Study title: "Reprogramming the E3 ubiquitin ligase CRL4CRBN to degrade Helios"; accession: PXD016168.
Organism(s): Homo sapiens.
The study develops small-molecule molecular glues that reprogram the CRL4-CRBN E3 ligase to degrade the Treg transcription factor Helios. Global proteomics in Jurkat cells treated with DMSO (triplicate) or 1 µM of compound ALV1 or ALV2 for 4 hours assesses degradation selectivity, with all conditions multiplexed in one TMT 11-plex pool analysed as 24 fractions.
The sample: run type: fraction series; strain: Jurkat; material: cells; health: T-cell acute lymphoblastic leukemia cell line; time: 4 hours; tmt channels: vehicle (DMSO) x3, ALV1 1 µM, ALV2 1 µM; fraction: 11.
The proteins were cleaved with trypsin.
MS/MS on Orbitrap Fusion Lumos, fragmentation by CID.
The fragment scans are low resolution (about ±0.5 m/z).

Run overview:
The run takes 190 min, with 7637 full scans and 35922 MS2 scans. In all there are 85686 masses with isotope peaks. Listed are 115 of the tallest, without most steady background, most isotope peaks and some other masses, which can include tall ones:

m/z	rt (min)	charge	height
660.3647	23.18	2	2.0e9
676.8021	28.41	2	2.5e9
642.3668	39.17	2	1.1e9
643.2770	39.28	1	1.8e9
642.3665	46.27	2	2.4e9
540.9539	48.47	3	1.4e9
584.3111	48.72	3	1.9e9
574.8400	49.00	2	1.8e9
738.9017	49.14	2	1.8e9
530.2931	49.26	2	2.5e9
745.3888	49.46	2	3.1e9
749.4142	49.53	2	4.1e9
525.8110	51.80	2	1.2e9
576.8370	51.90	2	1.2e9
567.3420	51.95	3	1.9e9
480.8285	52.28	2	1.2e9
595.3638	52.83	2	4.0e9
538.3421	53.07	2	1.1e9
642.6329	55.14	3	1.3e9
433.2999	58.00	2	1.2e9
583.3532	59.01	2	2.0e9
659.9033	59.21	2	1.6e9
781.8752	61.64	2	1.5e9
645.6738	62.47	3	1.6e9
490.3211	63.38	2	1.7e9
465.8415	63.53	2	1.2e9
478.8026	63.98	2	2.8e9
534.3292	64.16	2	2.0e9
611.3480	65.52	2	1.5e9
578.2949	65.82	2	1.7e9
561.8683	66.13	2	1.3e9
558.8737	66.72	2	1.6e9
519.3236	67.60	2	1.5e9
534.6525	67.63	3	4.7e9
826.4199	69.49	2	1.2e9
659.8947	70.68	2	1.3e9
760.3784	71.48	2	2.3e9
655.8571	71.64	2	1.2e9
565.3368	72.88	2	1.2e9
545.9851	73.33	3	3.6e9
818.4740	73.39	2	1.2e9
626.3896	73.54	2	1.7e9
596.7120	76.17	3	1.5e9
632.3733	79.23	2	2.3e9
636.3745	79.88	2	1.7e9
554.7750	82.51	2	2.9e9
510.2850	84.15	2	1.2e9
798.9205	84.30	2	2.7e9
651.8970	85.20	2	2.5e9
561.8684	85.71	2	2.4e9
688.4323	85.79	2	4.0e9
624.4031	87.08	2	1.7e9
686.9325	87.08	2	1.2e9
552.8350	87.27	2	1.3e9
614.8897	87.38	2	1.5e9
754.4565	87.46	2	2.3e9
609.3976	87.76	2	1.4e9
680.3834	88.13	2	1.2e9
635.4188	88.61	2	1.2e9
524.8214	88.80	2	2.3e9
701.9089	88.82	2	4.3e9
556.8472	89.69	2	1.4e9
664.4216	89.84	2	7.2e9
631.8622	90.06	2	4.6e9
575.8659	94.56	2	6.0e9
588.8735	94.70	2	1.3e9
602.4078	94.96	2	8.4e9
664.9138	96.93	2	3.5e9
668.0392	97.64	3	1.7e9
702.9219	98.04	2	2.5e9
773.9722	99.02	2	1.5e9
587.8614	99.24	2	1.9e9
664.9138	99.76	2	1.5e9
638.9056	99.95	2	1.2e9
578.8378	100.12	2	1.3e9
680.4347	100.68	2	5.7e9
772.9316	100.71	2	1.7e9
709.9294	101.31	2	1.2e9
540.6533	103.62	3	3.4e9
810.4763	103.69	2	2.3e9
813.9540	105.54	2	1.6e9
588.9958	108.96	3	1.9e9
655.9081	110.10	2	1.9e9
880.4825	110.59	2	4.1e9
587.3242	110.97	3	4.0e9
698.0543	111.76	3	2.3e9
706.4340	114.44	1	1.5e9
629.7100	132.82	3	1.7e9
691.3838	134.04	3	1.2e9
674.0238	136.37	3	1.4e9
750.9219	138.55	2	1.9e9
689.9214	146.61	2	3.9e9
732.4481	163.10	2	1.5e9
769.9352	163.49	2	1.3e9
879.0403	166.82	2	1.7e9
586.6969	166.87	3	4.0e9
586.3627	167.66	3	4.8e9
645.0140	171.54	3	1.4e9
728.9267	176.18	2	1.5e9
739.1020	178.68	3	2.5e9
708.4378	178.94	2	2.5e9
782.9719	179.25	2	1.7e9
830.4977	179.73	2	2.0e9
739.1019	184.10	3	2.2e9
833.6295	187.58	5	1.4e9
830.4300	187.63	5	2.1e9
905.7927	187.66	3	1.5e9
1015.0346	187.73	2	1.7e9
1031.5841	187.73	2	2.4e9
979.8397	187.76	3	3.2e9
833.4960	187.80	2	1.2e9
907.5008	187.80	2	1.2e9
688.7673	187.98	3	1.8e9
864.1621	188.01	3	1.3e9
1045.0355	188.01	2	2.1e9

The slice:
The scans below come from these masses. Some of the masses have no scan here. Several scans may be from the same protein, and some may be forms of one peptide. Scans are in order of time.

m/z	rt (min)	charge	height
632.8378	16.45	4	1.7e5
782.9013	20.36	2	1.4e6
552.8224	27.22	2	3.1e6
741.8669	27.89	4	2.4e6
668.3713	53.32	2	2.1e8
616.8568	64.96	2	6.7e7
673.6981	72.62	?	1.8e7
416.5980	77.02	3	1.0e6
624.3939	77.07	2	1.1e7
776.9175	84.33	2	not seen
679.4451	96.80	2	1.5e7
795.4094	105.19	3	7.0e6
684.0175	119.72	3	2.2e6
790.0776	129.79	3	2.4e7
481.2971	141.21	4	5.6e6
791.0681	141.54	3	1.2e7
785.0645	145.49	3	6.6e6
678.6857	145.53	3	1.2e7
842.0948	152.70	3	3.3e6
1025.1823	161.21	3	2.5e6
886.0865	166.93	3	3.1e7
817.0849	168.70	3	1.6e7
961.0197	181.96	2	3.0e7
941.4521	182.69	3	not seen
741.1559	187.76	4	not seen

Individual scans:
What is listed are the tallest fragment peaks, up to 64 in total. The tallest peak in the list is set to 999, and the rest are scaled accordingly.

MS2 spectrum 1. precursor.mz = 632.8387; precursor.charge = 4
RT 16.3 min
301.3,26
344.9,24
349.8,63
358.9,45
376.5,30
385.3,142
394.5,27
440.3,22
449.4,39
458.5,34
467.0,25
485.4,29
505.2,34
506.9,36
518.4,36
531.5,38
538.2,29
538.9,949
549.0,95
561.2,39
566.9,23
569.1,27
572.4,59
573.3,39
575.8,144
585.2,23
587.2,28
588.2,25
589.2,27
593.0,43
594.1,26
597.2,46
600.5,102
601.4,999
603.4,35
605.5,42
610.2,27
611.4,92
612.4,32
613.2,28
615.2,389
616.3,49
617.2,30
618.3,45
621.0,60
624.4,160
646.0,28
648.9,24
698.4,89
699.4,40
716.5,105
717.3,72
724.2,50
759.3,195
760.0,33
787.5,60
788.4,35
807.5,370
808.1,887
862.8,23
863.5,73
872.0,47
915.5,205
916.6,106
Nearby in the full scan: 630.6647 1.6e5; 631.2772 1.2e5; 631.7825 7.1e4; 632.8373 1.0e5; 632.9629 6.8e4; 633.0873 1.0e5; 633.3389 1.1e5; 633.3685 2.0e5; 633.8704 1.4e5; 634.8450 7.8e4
Best candidate: [TMT6plex]-APSSGSAQPPEGHPGK[TMT6plex]PEPSR - secure
Labelled peaks:
301.3,b1
485.4,b3
538.9,y13^3+
549.0,y8^2+
572.4,b4
601.4,a5
698.4,b6-H2O
699.4,b6-H2O 13C
716.5,b6
759.3,y12^2+
787.5,b7
788.4,b7 13C
807.5,y13^2+
915.5,b8
916.6,b8 13C

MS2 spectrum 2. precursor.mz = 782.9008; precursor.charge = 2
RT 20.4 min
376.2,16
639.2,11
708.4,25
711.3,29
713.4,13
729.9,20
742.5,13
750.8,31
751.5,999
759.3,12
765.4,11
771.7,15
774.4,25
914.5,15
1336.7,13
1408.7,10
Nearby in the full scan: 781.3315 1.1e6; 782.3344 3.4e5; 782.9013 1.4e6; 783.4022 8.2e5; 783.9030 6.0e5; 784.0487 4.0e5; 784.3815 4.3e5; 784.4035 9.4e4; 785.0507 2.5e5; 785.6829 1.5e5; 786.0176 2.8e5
Best candidate: no peptide assigned

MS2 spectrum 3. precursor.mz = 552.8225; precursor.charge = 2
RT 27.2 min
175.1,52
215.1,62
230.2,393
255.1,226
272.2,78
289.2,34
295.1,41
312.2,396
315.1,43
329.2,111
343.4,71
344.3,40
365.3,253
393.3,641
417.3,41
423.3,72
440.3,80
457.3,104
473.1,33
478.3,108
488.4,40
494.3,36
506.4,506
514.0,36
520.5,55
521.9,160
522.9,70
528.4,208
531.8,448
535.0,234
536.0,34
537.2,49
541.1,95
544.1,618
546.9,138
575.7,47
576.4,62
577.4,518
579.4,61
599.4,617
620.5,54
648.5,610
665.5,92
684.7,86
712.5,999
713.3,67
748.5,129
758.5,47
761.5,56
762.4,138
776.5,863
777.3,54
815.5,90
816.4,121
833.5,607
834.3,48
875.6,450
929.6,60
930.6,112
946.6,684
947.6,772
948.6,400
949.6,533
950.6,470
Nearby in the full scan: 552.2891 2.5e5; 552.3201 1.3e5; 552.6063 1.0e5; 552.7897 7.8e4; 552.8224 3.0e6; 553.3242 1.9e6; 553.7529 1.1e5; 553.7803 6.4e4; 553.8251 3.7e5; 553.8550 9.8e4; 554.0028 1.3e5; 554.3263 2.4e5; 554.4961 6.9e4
Best candidate: [TMT6plex]-YIAAQGPR - secure
Labelled peaks:
175.1,y1
255.1,y2-NH3
272.2,y2
329.2,y3
365.3,a1
393.3,b1
440.3,y4-NH3
457.3,y4
478.3,a2
488.4,b2-H2O
506.4,b2
528.4,y5
544.1,p-H2O^2+
577.4,b3
599.4,y6
620.5,a4
648.5,b4
712.5,y7
713.3,y7 13C
748.5,a5
758.5,b5-H2O
776.5,b5
777.3,b5 13C
815.5,b6-H2O
816.4,b6-NH3
833.5,b6
930.6,b7

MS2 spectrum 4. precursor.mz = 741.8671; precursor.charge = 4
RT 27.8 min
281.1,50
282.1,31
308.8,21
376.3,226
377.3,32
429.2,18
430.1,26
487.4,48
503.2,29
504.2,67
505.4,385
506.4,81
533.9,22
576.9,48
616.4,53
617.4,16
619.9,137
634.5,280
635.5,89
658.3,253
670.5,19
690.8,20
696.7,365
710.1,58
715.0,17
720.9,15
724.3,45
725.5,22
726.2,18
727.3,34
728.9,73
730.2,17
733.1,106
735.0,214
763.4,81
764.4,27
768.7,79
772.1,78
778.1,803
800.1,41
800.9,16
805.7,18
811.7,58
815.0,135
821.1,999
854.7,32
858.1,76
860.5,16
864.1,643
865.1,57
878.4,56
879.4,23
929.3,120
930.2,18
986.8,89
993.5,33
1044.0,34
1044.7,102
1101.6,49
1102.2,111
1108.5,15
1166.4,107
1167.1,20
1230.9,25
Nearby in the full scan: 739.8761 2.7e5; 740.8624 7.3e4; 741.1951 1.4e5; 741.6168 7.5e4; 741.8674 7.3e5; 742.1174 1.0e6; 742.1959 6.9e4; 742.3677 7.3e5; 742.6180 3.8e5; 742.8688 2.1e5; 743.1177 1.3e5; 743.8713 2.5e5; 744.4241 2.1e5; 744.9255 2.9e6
Best candidate: [TMT6plex]-K[TMT6plex]LPREEEEEEEDDDEEEK[TMT6plex] - secure
Labelled peaks:
376.3,y1
377.3,y1 13C
487.4,y2-H2O
505.4,y2
506.4,y2 13C
616.4,y3-H2O
617.4,y3-H2O 13C
634.5,y3
635.5,y3 13C
658.3,b12^3+
696.7,b13^3+
735.0,b14^3+
763.4,y4
764.4,y4 13C
778.1,b15^3+
800.1,b9^2+
821.1,b16^3+
864.1,b17^3+ or b10^2+
878.4,y5
879.4,y5 13C
929.3,b11^2+
986.8,b12^2+
993.5,y6
1044.0,b13^2+
1101.6,b14^2+
1108.5,y7
1166.4,b15^2+

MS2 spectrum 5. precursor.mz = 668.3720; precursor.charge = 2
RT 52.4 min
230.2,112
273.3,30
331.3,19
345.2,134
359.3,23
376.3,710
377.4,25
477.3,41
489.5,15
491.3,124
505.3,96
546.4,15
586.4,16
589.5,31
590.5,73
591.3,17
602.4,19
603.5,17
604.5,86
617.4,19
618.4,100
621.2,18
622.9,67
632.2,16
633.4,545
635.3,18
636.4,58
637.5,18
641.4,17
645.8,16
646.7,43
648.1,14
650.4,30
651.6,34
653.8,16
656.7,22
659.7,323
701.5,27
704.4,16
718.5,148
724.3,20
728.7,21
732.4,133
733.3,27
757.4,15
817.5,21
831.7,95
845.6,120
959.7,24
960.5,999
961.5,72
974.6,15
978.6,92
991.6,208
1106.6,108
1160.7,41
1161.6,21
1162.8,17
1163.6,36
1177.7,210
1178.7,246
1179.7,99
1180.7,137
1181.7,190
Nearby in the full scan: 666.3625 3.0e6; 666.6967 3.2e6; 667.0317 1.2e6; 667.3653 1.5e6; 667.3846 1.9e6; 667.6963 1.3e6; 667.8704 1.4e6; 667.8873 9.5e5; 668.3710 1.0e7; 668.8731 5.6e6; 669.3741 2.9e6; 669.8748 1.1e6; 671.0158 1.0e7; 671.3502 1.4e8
Best candidate: [TMT6plex]-DC[Carbamidomethyl]LNLDK[TMT6plex] - secure
Labelled peaks:
345.2,b1
359.3,y1-NH3
376.3,y1
377.4,y1 13C
477.3,a2
491.3,y2
505.3,b2
590.5,a3
604.5,y3
618.4,b3
659.7,p-H2O^2+
701.5,y4-NH3
718.5,y4
732.4,b4
733.3,b4 13C
817.5,a5
831.7,y5
845.6,b5
960.5,b6
961.5,b6 13C
991.6,y6

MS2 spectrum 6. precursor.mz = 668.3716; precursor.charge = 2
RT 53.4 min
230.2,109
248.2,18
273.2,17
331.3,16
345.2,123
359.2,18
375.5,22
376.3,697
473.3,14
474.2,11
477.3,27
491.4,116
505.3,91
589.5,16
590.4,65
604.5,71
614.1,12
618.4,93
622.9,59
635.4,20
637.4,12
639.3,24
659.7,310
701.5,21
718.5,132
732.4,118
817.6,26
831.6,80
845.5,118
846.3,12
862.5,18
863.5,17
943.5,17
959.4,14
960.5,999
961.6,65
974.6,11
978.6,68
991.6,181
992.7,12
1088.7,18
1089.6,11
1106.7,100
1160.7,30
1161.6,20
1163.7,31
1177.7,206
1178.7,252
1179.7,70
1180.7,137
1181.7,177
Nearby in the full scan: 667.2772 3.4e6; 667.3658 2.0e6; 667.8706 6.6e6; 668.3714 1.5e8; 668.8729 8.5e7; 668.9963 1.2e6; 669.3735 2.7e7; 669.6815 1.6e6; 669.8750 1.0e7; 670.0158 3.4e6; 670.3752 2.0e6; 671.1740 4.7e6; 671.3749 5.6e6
Same precursor as scan 5. Shared peaks include scan 5's b5, b6, y1, y2, y3, y4, y5 and y6.
Best candidate: [TMT6plex]-DC[Carbamidomethyl]LNLDK[TMT6plex] - secure
Labelled peaks:
345.2,b1
376.3,y1
477.3,a2
491.4,y2
505.3,b2
590.4,a3
604.5,y3
618.4,b3
659.7,p-H2O^2+
701.5,y4-NH3
718.5,y4
732.4,b4
817.6,a5
831.6,y5
845.5,b5
846.3,b5 13C
960.5,b6
961.6,b6 13C
991.6,y6
992.7,y6 13C

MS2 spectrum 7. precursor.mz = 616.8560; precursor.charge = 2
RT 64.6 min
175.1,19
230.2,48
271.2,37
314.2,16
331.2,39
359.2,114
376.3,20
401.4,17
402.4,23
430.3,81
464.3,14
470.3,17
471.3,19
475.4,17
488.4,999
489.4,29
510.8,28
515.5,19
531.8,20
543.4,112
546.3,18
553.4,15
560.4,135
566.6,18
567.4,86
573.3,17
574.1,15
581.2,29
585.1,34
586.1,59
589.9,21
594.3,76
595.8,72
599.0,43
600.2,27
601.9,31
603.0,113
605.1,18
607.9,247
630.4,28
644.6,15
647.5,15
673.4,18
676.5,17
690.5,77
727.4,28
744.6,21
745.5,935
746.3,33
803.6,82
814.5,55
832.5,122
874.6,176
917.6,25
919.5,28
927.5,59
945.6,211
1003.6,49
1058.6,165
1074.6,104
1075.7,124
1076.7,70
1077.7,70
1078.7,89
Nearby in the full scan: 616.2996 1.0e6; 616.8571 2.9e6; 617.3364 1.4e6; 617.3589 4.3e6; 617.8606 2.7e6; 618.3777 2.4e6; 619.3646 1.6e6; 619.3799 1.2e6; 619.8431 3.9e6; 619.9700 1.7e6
Best candidate: [TMT6plex]-EAISDSLLR - secure
Labelled peaks:
271.2,y2-NH3
331.2,a1
359.2,b1
401.4,y3
430.3,b2
488.4,y4
489.4,y4 13C
515.5,a3
543.4,b3
607.9,p-H2O^2+
630.4,b4
690.5,y6
727.4,b5-H2O
745.5,b5
746.3,b5 13C
803.6,y7
814.5,b6-H2O
832.5,b6
874.6,y8
917.6,a7
927.5,b7-H2O
945.6,b7
1058.6,b8

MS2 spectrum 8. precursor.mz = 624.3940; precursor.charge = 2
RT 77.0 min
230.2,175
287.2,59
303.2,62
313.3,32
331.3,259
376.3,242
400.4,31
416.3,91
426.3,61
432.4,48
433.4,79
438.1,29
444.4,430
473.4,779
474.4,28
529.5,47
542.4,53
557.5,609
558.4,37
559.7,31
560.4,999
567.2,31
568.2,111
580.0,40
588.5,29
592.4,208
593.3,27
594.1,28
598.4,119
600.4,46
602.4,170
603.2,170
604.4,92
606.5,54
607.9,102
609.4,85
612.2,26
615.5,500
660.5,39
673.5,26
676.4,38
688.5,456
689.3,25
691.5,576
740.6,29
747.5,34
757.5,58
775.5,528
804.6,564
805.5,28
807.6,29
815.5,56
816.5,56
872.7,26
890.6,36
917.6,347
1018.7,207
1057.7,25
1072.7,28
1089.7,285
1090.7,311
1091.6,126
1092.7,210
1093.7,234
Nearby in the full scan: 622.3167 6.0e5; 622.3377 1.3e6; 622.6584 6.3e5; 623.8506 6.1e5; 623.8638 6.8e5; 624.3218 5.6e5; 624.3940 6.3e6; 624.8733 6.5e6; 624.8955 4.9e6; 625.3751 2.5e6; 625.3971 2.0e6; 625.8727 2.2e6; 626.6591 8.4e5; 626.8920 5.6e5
Best candidate: [TMT6plex]-TILMSPK[TMT6plex] - secure
Labelled peaks:
303.2,a1
331.3,b1
376.3,y1
416.3,a2
426.3,b2-H2O
444.4,b2
473.4,y2
474.4,y2 13C
529.5,a3
542.4,y3-H2O
557.5,b3
558.4,b3 13C
560.4,y3
615.5,p-H2O^2+
673.5,y4-H2O
688.5,b4
691.5,y4
747.5,a5
757.5,b5-H2O
775.5,b5
804.6,y5
805.5,y5 13C
872.7,b6
917.6,y6

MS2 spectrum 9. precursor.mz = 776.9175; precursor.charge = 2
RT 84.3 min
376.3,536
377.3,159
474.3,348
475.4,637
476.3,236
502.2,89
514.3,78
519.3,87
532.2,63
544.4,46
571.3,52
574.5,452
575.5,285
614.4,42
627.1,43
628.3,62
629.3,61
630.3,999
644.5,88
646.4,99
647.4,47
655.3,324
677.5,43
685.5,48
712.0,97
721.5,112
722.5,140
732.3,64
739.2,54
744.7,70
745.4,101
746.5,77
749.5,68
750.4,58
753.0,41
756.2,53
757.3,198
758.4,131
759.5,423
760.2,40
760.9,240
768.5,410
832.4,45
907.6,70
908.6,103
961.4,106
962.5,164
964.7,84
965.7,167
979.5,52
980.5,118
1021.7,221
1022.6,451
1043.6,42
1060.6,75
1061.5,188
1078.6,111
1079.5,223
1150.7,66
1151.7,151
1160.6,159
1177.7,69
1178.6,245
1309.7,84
Best candidate: MLGTEGGEGFVVK[TMT6plex] - secure
Labelled peaks:
376.3,y1
377.3,y1 13C
475.4,y2
476.3,y2 13C
514.3,b5-H2O
532.2,b5
571.3,b6-H2O
574.5,y3
628.3,b7-H2O
646.4,b7
647.4,b7 13C
655.3,y11^2+
721.5,y4
757.3,b8-H2O
832.4,b9
907.6,y6
961.4,b10-H2O
964.7,y7
979.5,b10
1021.7,y8
1060.6,b11-H2O
1078.6,b11
1150.7,y9
1177.7,b12

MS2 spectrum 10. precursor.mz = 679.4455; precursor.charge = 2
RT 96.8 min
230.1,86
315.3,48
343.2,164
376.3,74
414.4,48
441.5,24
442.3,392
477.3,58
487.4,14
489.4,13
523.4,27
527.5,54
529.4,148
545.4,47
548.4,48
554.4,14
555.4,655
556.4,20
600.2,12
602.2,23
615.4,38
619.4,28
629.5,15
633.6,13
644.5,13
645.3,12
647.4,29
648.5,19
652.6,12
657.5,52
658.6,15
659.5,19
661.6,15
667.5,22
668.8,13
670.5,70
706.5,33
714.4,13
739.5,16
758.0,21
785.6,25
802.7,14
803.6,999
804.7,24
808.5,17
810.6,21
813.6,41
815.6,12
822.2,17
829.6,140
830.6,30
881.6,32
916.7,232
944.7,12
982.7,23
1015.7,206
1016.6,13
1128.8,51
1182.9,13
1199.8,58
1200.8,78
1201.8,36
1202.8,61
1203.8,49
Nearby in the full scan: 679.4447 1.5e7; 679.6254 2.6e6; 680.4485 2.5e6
Best candidate: [TMT6plex]-LVIPSAATK[TMT6plex] - secure
Labelled peaks:
315.3,a1
343.2,b1
376.3,y1
414.4,a2
442.3,b2
477.3,y2
527.5,a3
548.4,y3
555.4,b3
556.4,b3 13C
619.4,y4
670.5,p-H2O^2+
706.5,y5
739.5,b5
785.6,y6-H2O
803.6,y6
804.7,y6 13C
810.6,b6
881.6,b7
916.7,y7
982.7,b8
1015.7,y8
1016.6,y8 13C

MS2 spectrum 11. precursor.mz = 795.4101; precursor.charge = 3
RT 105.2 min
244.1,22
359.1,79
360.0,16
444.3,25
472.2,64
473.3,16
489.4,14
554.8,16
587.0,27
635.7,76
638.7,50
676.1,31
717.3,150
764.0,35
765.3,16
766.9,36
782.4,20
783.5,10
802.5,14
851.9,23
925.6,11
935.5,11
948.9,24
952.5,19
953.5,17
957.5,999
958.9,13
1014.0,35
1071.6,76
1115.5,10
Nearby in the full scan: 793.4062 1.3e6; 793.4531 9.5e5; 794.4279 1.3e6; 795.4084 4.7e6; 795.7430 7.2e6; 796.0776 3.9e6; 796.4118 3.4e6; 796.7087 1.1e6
Best candidate: NEDIPNVAVYPHNGM[Oxidation]IDLK[TMT6plex] - secure
Labelled peaks:
244.1,b2
359.1,b3
360.0,b3 13C
444.3,a4
472.2,b4
473.3,b4 13C
489.4,y2
587.0,y8^2+
635.7,y9^2+
638.7,y15^3+
676.1,y16^3+
717.3,y10^2+
782.4,b7
783.5,b7 13C
952.5,b9
957.5,y15^2+
1115.5,b10

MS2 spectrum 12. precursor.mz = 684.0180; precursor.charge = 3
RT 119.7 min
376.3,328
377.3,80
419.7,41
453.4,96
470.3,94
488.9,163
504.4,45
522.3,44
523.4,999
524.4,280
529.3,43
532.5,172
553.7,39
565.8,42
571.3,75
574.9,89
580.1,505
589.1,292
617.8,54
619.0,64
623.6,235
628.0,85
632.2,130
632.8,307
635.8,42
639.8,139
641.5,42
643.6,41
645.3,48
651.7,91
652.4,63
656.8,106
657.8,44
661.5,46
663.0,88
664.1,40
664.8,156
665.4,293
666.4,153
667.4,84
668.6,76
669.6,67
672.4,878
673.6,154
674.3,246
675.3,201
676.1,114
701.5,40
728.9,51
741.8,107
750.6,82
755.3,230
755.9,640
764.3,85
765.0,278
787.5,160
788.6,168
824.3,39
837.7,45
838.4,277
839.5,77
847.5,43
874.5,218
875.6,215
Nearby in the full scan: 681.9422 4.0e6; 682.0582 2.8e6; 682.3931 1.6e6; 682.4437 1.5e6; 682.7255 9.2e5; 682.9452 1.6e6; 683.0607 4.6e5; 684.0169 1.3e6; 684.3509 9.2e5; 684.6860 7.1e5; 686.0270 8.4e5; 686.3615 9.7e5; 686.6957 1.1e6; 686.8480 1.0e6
Best candidate: [TMT6plex]-M[Oxidation]EHFDASLSTYFK[TMT6plex] - secure
Labelled peaks:
376.3,y1
453.4,b5^2+
488.9,b6^2+
523.4,y2
524.4,y2 13C
532.5,b7^2+
580.1,b8-H2O^2+
589.1,b8^2+
787.5,y4
874.5,y5

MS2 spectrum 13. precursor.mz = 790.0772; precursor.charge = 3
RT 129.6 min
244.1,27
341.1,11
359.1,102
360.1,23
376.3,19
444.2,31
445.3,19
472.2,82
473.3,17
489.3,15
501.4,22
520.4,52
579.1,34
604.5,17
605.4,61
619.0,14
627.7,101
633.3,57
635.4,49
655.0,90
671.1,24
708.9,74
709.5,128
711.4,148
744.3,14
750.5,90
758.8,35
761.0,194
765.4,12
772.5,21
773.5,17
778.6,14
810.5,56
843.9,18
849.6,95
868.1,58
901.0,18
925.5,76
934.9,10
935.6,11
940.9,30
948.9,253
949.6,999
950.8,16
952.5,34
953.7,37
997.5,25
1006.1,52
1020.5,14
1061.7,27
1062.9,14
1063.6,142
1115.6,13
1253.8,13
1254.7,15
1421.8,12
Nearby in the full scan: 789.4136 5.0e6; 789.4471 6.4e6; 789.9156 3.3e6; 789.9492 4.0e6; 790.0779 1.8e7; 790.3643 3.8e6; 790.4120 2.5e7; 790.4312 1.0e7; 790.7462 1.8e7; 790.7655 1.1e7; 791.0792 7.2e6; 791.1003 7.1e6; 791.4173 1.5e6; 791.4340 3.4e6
Against scan 11, the neutral mass is about 16.00 Da lighter. The peaks in common include that scan's b2, b3, b4, b9 and b10. Shifted by that mass, divided by the ion's charge: scan 11's y8^2+ to 579.1, y9^2+ to 627.7, y10^2+ to 708.9, y15^3+ to 633.3.
Best candidate: NEDIPNVAVYPHNGMIDLK[TMT6plex] - secure
Labelled peaks:
244.1,b2
359.1,b3
360.1,b3 13C
472.2,b4
473.3,b4 13C
579.1,y8^2+
627.7,y9^2+
633.3,y15^3+
708.9,y10^2+
758.8,y11^2+
761.0,b14^2+
948.9,y15^2+
952.5,b9
1115.6,b10
1253.8,y9

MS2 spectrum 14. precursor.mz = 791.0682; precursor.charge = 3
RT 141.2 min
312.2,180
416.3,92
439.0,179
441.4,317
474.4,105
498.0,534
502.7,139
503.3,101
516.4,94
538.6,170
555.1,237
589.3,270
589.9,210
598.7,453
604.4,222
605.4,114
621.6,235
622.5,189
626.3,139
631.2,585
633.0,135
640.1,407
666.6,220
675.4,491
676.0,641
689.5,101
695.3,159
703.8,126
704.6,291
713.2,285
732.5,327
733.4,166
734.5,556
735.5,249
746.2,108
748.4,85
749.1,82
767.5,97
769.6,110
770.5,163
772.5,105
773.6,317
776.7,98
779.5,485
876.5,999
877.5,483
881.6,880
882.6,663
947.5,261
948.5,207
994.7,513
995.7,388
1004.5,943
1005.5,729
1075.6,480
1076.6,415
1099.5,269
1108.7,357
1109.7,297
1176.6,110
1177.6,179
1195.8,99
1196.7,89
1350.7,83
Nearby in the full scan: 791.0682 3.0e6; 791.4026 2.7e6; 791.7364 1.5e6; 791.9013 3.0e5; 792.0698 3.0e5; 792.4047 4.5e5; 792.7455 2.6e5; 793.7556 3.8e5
Best candidate: [TMT6plex]-YVELFLNSTAGASGGAYEHR - secure
Labelled peaks:
312.2,y2
439.0,y8^2+
441.4,y3
474.4,y9^2+ or b2-H2O
498.0,y15^3+ or b6^2+
502.7,y10^2+
538.6,y11^2+
555.1,b7^2+
604.4,y4
605.4,y4 13C
675.4,y5
689.5,y14^2+
713.2,b11^2+
732.5,y6
733.4,y6 13C
734.5,b4
735.5,b4 13C
746.2,y15^2+
748.4,b12^2+
876.5,y8
877.5,y8 13C
881.6,b5
947.5,y9
994.7,b6
995.7,b6 13C
1004.5,y10
1005.5,y10 13C
1075.6,y11
1076.6,y11 13C
1099.5,b19^2+
1108.7,b7
1109.7,b7 13C
1176.6,y12
1177.6,b8-H2O
1195.8,b8
1196.7,b8 13C

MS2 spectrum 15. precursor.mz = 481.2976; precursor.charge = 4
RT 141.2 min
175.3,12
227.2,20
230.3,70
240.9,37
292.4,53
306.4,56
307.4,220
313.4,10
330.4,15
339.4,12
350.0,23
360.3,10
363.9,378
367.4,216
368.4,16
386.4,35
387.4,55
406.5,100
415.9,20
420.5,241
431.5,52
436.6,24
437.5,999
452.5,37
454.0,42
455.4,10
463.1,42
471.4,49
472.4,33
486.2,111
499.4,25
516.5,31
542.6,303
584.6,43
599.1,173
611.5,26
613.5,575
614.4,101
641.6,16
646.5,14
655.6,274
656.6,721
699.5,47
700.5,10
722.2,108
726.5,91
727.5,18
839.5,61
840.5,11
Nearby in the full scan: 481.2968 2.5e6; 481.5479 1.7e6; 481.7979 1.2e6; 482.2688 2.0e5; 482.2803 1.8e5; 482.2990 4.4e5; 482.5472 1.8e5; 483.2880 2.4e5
Best candidate: [TMT6plex]-HLMDLLK[TMT6plex]PELVR - secure
Labelled peaks:
240.9,b2^2+
306.4,b3^2+
307.4,y5^2+
363.9,b4^2+
367.4,b1
368.4,b1 13C
387.4,y3
420.5,b5^2+
437.5,b7^3+
452.5,a2
486.2,y6^2+
499.4,y4-NH3
516.5,y4
542.6,y7^2+
599.1,y8^2+
611.5,b3
613.5,y5
614.4,y5 13C
655.6,b7^2+
656.6,y9^2+
722.2,y10^2+
726.5,b4
727.5,b4 13C
839.5,b5
840.5,b5 13C

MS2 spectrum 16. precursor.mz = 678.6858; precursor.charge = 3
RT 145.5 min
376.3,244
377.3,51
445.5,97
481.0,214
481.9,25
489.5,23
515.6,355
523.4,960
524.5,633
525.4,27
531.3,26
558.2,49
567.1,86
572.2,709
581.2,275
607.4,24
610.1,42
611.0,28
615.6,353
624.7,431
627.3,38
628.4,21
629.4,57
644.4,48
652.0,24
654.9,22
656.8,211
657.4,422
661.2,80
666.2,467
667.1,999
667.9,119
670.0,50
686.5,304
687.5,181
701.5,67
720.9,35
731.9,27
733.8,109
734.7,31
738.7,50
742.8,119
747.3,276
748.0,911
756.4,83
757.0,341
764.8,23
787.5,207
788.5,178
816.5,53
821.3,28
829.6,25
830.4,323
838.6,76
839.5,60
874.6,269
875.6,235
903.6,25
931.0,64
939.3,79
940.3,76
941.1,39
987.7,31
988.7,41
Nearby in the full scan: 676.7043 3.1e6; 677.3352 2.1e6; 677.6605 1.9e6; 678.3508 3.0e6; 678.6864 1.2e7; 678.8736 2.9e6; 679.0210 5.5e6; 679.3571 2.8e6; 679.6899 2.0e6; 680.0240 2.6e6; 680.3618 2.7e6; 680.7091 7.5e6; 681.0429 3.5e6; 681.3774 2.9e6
Relative to scan 12, this peptide measures about 16.00 Da lighter. The peaks in common include that scan's y1, y2, y4 and y5. Shifted by that mass, divided by the ion's charge: that scan's b5^2+ to 445.5, b6^2+ to 481.0, b8^2+ to 581.2.
Best candidate: [TMT6plex]-MEHFDASLSTYFK[TMT6plex] - secure
Labelled peaks:
376.3,y1
377.3,y1 13C
445.5,b5^2+
481.0,b6^2+
523.4,y2
581.2,b8^2+
624.7,b9^2+
627.3,b3
686.5,y3
756.4,b11^2+ or b4-H2O
787.5,y4
874.6,y5
987.7,y6

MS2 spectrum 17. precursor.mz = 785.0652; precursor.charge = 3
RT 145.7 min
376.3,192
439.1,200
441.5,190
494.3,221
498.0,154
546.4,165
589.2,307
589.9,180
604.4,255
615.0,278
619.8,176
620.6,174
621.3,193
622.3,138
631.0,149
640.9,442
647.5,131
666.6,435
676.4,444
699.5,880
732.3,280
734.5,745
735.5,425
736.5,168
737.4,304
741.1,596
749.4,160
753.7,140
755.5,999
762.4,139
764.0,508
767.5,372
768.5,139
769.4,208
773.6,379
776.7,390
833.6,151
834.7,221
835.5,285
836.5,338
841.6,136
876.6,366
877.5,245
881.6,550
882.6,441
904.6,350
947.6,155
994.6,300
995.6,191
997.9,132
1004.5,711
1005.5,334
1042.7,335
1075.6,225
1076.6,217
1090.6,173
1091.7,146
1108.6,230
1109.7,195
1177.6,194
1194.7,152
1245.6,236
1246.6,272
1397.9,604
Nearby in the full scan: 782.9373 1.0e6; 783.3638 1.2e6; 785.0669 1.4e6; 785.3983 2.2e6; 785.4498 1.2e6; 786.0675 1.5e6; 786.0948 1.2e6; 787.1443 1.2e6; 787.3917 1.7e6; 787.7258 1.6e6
Against scan 14, the neutral mass is about 18.01 Da lighter. Recurring here: that scan's b6, b7, y4, y6, y8, y9, y10 and y11. Moved by the same mass: scan 14's b8 to 1177.6.
Best candidate: [TMT6plex]-YVELFLNS[Dehydrated]TAGASGGAYEHR - uncertain; alternatively [TMT6plex]-YVELFLNST[Dehydrated]AGASGGAYEHR - outside chance
The doubt is over which residue is modified.
Labelled peaks, assuming the first:
441.5,b5^2+ or y3
498.0,b6^2+
589.2,y12^2+
604.4,y4
621.3,b3
666.6,b10-H2O^2+
732.3,y6
734.5,b4
735.5,b4 13C
876.6,y8
877.5,y8 13C
881.6,b5
947.6,y9
994.6,b6
995.6,b6 13C
1004.5,y10
1005.5,y10 13C
1075.6,y11
1108.6,b7
1109.7,b7 13C
1177.6,b8
1245.6,y13

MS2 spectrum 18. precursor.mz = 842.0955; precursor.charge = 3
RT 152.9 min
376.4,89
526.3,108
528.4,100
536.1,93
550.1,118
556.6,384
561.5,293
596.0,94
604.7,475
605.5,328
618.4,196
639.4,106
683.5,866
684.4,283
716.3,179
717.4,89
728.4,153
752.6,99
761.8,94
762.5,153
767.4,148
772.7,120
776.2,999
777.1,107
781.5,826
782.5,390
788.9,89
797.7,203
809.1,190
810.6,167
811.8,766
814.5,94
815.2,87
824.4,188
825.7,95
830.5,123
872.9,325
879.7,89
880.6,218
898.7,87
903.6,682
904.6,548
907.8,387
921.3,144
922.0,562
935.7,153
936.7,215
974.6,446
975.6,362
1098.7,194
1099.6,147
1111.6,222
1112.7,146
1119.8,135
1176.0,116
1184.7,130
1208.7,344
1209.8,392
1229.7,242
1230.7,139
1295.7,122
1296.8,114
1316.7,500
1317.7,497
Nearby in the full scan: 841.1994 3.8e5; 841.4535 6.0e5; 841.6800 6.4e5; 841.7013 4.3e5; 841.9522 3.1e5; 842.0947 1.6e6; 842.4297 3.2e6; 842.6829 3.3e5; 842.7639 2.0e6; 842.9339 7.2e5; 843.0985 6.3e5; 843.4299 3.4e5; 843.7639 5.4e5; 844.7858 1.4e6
Best candidate: [TMT6plex]-GMSIYPGYMSPHAGYPAGGLLR - secure
Labelled peaks:
556.6,y11^2+
604.7,y12^2+
618.4,b4
639.4,y13-H2O^2+
683.5,y7
684.4,y7 13C
776.2,b12^2+
781.5,b5
782.5,b5 13C
811.8,b13^2+
872.9,y17^2+
903.6,y9
935.7,b7
974.6,y10
1098.7,b8
1099.6,b8 13C
1111.6,y11
1112.7,y11 13C
1119.8,y21^2+
1176.0,b21^2+
1208.7,y12
1229.7,b9
1230.7,b9 13C
1295.7,y13
1296.8,y13 13C
1316.7,b10
1317.7,b10 13C

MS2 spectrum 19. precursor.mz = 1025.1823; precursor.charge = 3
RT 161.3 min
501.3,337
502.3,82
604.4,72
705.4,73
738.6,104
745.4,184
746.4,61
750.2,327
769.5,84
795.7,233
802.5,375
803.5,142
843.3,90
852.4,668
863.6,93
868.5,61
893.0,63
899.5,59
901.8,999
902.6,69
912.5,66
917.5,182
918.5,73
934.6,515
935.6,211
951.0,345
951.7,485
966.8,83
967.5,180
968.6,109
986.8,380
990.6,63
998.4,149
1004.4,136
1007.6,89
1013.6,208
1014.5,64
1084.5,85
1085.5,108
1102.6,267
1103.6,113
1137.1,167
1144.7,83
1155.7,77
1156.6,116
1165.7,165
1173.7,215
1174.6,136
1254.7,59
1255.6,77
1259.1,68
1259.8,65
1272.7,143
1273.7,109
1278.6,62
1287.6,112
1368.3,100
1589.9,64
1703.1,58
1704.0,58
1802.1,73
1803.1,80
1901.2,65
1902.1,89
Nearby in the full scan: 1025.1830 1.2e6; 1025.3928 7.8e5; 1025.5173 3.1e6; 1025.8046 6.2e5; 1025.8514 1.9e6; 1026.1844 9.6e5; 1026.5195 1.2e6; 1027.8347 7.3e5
Best candidate: [TMT6plex]-NM[Oxidation]ITGTAPLDGC[Carbamidomethyl]ILVVAANDGPM[Oxidation]PQTR - secure
Labelled peaks:
501.3,y4
502.3,y4 13C
604.4,b3
705.4,b4
745.4,y6
746.4,y6 13C
795.7,b13^2+
802.5,y7
803.5,y7 13C
843.3,b14-H2O^2+
852.4,b14^2+
863.6,b6
901.8,b15^2+
917.5,y8
918.5,y8 13C
934.6,b7
935.6,b7 13C
951.0,b16^2+
986.8,b17^2+
1084.5,y10-H2O
1085.5,y10-NH3
1102.6,y10
1103.6,y10 13C
1137.1,b20^2+
1144.7,b9
1155.7,y11-H2O
1156.6,y11-NH3 or y22^2+
1173.7,y11
1174.6,y11 13C
1254.7,y12-H2O
1255.6,y12-NH3
1259.8,b10
1272.7,y12
1273.7,y12 13C
1287.6,b23^2+
1589.9,b13
1703.1,b14
1704.0,b14 13C
1802.1,b15
1803.1,b15 13C
1901.2,b16
1902.1,b16 13C

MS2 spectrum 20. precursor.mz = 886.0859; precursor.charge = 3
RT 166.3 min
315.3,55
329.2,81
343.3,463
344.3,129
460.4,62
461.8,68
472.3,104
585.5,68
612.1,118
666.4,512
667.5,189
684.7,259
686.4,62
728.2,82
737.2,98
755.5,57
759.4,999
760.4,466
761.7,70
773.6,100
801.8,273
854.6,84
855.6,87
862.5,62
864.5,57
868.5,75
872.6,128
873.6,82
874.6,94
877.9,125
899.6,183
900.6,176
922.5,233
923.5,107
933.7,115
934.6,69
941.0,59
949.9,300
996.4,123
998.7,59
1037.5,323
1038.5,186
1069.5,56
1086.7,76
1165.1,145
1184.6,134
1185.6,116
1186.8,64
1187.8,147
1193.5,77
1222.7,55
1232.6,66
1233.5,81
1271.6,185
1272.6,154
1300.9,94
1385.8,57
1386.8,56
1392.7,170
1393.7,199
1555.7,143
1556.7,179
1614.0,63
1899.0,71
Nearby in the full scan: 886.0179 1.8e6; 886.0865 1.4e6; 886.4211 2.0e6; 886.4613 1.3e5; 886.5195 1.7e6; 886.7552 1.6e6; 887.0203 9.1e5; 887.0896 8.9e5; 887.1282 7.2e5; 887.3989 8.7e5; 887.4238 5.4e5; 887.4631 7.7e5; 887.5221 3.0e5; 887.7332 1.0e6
Best candidate: [TMT6plex]-LPPEPGLSDSYSFDYPSDMGPR - secure
Labelled peaks:
315.3,a1
329.2,y3
343.3,b1
460.4,y4
461.8,y8^2+
612.1,b10^2+
666.4,b4
667.5,b4 13C
684.7,b11-H2O^2+
737.2,b12^2+
759.4,y7
760.4,y7 13C
862.5,y15^2+
922.5,y8
923.5,y8 13C
933.7,b7
934.6,b7 13C
949.9,b15^2+
996.4,y18^2+
1037.5,y9
1038.5,y9 13C
1184.6,y10
1185.6,y10 13C
1222.7,b10
1232.6,b21-H2O^2+
1271.6,y11
1272.6,y11 13C
1385.8,b11
1386.8,b11 13C

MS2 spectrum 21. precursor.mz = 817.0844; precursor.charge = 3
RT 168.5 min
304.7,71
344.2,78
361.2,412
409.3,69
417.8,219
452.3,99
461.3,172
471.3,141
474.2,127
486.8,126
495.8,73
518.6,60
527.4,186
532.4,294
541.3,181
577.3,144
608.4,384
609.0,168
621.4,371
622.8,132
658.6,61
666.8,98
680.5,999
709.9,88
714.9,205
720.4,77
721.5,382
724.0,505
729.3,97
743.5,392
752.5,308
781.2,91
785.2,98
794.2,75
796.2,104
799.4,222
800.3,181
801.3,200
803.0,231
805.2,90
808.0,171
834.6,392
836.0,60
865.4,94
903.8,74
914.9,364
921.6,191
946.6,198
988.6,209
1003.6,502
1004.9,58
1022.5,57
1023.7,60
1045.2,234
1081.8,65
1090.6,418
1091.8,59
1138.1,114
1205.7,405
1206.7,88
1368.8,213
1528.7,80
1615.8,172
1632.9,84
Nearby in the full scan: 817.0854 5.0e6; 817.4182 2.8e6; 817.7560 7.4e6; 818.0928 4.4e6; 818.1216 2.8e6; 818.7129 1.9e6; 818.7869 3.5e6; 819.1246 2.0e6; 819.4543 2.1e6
Best candidate: [TMT6plex]-LQHLLSC[Carbamidomethyl]YDSGEPVFLGER - secure
Labelled peaks:
304.7,b3^2+
344.2,y3-NH3
361.2,y3
409.3,y7^2+
417.8,b5^2+
461.3,b6^2+
471.3,b2
474.2,y4
541.3,b7^2+
608.4,b3
621.4,y5
622.8,b8^2+
680.5,b9^2+
714.9,b10-H2O^2+
720.4,y6
721.5,b4
724.0,b10^2+
743.5,b11-H2O^2+
752.5,b11^2+
799.4,y14-H2O^2+ or y7-H2O
808.0,b12-H2O^2+
834.6,b5
914.9,b14^2+
921.6,b6 or y16^2+
946.6,y8
988.6,b15^2+
1003.6,y9
1045.2,b16^2+ or y18-H2O^2+
1081.8,b7
1090.6,y10
1091.8,y10 13C
1138.1,b18^2+
1205.7,y11
1206.7,y11 13C
1368.8,y12
1528.7,y13
1615.8,y14
1632.9,b12

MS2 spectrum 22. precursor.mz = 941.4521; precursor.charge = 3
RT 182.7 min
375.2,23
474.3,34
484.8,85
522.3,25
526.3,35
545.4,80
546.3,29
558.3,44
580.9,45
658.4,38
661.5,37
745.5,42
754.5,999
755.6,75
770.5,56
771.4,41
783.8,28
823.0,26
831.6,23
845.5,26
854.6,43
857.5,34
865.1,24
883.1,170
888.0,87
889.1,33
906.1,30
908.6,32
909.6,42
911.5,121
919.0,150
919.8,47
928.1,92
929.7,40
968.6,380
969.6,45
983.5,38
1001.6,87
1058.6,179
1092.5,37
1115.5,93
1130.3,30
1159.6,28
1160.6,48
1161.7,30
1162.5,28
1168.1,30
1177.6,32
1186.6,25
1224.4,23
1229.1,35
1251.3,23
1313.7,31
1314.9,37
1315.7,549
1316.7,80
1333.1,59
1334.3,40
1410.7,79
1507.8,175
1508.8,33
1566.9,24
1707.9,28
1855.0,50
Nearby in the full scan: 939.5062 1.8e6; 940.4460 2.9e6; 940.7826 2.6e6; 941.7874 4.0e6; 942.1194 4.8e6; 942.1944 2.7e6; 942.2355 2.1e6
Best candidate: [TMT6plex]-LMAPQSSGGPC[Carbamidomethyl]PPPTFPGC[Carbamidomethyl]QGFFR - secure
Labelled peaks:
474.3,b2
484.8,y8^2+
526.3,y4
545.4,b3
546.3,b3 13C
558.3,y9^2+
745.5,y13-H2O^2+
754.5,y13^2+
770.5,b5
845.5,b15-H2O^2+
854.6,b15^2+
857.5,b6
883.1,y15^2+
911.5,y16^2+
919.0,b16-H2O^2+
928.1,b16^2+
968.6,y8
969.6,y8 13C
1001.6,b8
1058.6,b9
1115.5,y9
1177.6,b21^2+
1251.3,b22^2+
1313.7,y11
1315.7,b11
1316.7,b11 13C
1410.7,y12
1507.8,y13
1508.8,y13 13C
1707.9,b15
1855.0,b16

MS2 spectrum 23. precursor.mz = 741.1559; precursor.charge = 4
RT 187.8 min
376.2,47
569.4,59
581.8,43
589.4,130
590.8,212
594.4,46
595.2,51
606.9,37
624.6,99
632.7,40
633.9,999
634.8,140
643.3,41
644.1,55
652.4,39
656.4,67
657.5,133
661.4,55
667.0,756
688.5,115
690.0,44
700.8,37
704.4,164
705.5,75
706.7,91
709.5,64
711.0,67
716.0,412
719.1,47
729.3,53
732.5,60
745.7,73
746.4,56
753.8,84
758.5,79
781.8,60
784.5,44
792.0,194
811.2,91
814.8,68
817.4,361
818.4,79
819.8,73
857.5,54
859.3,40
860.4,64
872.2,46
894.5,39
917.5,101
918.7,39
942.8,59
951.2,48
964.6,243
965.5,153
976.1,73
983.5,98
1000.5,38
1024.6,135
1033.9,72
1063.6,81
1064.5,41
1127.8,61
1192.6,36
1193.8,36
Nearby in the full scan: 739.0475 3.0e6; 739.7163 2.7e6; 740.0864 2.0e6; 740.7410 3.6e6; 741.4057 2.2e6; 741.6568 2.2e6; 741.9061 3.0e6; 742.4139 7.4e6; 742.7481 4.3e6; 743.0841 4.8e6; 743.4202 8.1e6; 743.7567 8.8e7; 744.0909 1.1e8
Best candidate: [TMT6plex]-VQQAQDLDHIIAAHEVFLDTIISR - secure
Labelled peaks:
589.4,y5
590.8,b14^3+
633.9,b15^3+
656.4,b4
667.0,b16^3+
688.5,y18^3+
700.8,y12^2+
704.4,y6
705.5,y6 13C
716.0,b17^3+
784.5,b5
792.0,b19^3+
817.4,y7
818.4,y7 13C
964.6,y8
965.5,y8 13C
1063.6,y9
1064.5,y9 13C
1192.6,y10

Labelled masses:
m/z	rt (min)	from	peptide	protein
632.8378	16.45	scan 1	[TMT6plex]-APSSGSAQPPEGHPGK[TMT6plex]PEPSR	CABIN1
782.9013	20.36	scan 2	unknown	-
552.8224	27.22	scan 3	[TMT6plex]-YIAAQGPR	PTPRC
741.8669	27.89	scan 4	[TMT6plex]-K[TMT6plex]LPREEEEEEEDDDEEEK[TMT6plex]	PPM1F
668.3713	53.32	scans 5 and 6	[TMT6plex]-DC[Carbamidomethyl]LNLDK[TMT6plex]	PTPRC
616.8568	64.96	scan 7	[TMT6plex]-EAISDSLLR	DHX33
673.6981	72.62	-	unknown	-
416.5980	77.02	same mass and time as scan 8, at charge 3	[TMT6plex]-TILMSPK[TMT6plex]	DHX33
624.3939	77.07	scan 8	[TMT6plex]-TILMSPK[TMT6plex]	DHX33
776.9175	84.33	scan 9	MLGTEGGEGFVVK[TMT6plex]	HNRNPH1
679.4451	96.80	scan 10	[TMT6plex]-LVIPSAATK[TMT6plex]	CABIN1
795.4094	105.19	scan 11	NEDIPNVAVYPHNGM[Oxidation]IDLK[TMT6plex]	ATP1B3
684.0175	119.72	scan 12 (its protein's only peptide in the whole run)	[TMT6plex]-M[Oxidation]EHFDASLSTYFK[TMT6plex]	ELOVL5 (rests on one peptide)
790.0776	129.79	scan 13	NEDIPNVAVYPHNGMIDLK[TMT6plex]	ATP1B3
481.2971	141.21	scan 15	[TMT6plex]-HLMDLLK[TMT6plex]PELVR	TUBGCP3
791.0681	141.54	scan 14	[TMT6plex]-YVELFLNSTAGASGGAYEHR	HNRNPH1
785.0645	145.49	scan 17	[TMT6plex]-YVELFLNS[Dehydrated]TAGASGGAYEHR (site uncertain)	HNRNPH1
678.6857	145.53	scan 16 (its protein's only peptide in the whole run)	[TMT6plex]-MEHFDASLSTYFK[TMT6plex]	ELOVL5 (rests on one peptide)
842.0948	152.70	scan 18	[TMT6plex]-GMSIYPGYMSPHAGYPAGGLLR	RAD54L2
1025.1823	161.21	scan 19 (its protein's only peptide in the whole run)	[TMT6plex]-NM[Oxidation]ITGTAPLDGC[Carbamidomethyl]ILVVAANDGPM[Oxidation]PQTR	TUFM (rests on one peptide)
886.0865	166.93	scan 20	[TMT6plex]-LPPEPGLSDSYSFDYPSDMGPR	RAVER1
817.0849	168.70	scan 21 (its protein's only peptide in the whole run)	[TMT6plex]-LQHLLSC[Carbamidomethyl]YDSGEPVFLGER	B3GLCT (rests on one peptide)
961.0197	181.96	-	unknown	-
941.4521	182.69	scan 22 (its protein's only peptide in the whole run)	[TMT6plex]-LMAPQSSGGPC[Carbamidomethyl]PPPTFPGC[Carbamidomethyl]QGFFR	CDAN1 (rests on one peptide)
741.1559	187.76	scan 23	[TMT6plex]-VQQAQDLDHIIAAHEVFLDTIISR	TUBGCP3

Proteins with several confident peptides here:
- Scans 1 and 10: 2 peptides of Calcineurin-binding protein cabin-1 (CABIN1, Q9Y6J0). These scans cover residues 2103-2123 and 2135-2143 of its 2220 residues.
- Scans 3, 5 and 6: 2 peptides of Receptor-type tyrosine-protein phosphatase C (PTPRC, P08575). These scans cover residues 433-439 and 722-729 of its 1306 residues.
- Scans 7 and 8: 2 peptides of ATP-dependent RNA helicase DHX33 (DHX33, Q9H6R0). These scans cover residues 178-186 and 509-515 of its 707 residues.
- Scans 9, 14 and 17: 2 peptides of Heterogeneous nuclear ribonucleoprotein H (HNRNPH1, P31943). These scans cover residues 2-14 and 356-375 of its 449 residues.
- Scans 15 and 23: 2 peptides of Gamma-tubulin complex component 3 (TUBGCP3, Q96CW5). These scans cover residues 576-587 and 738-761 of its 907 residues.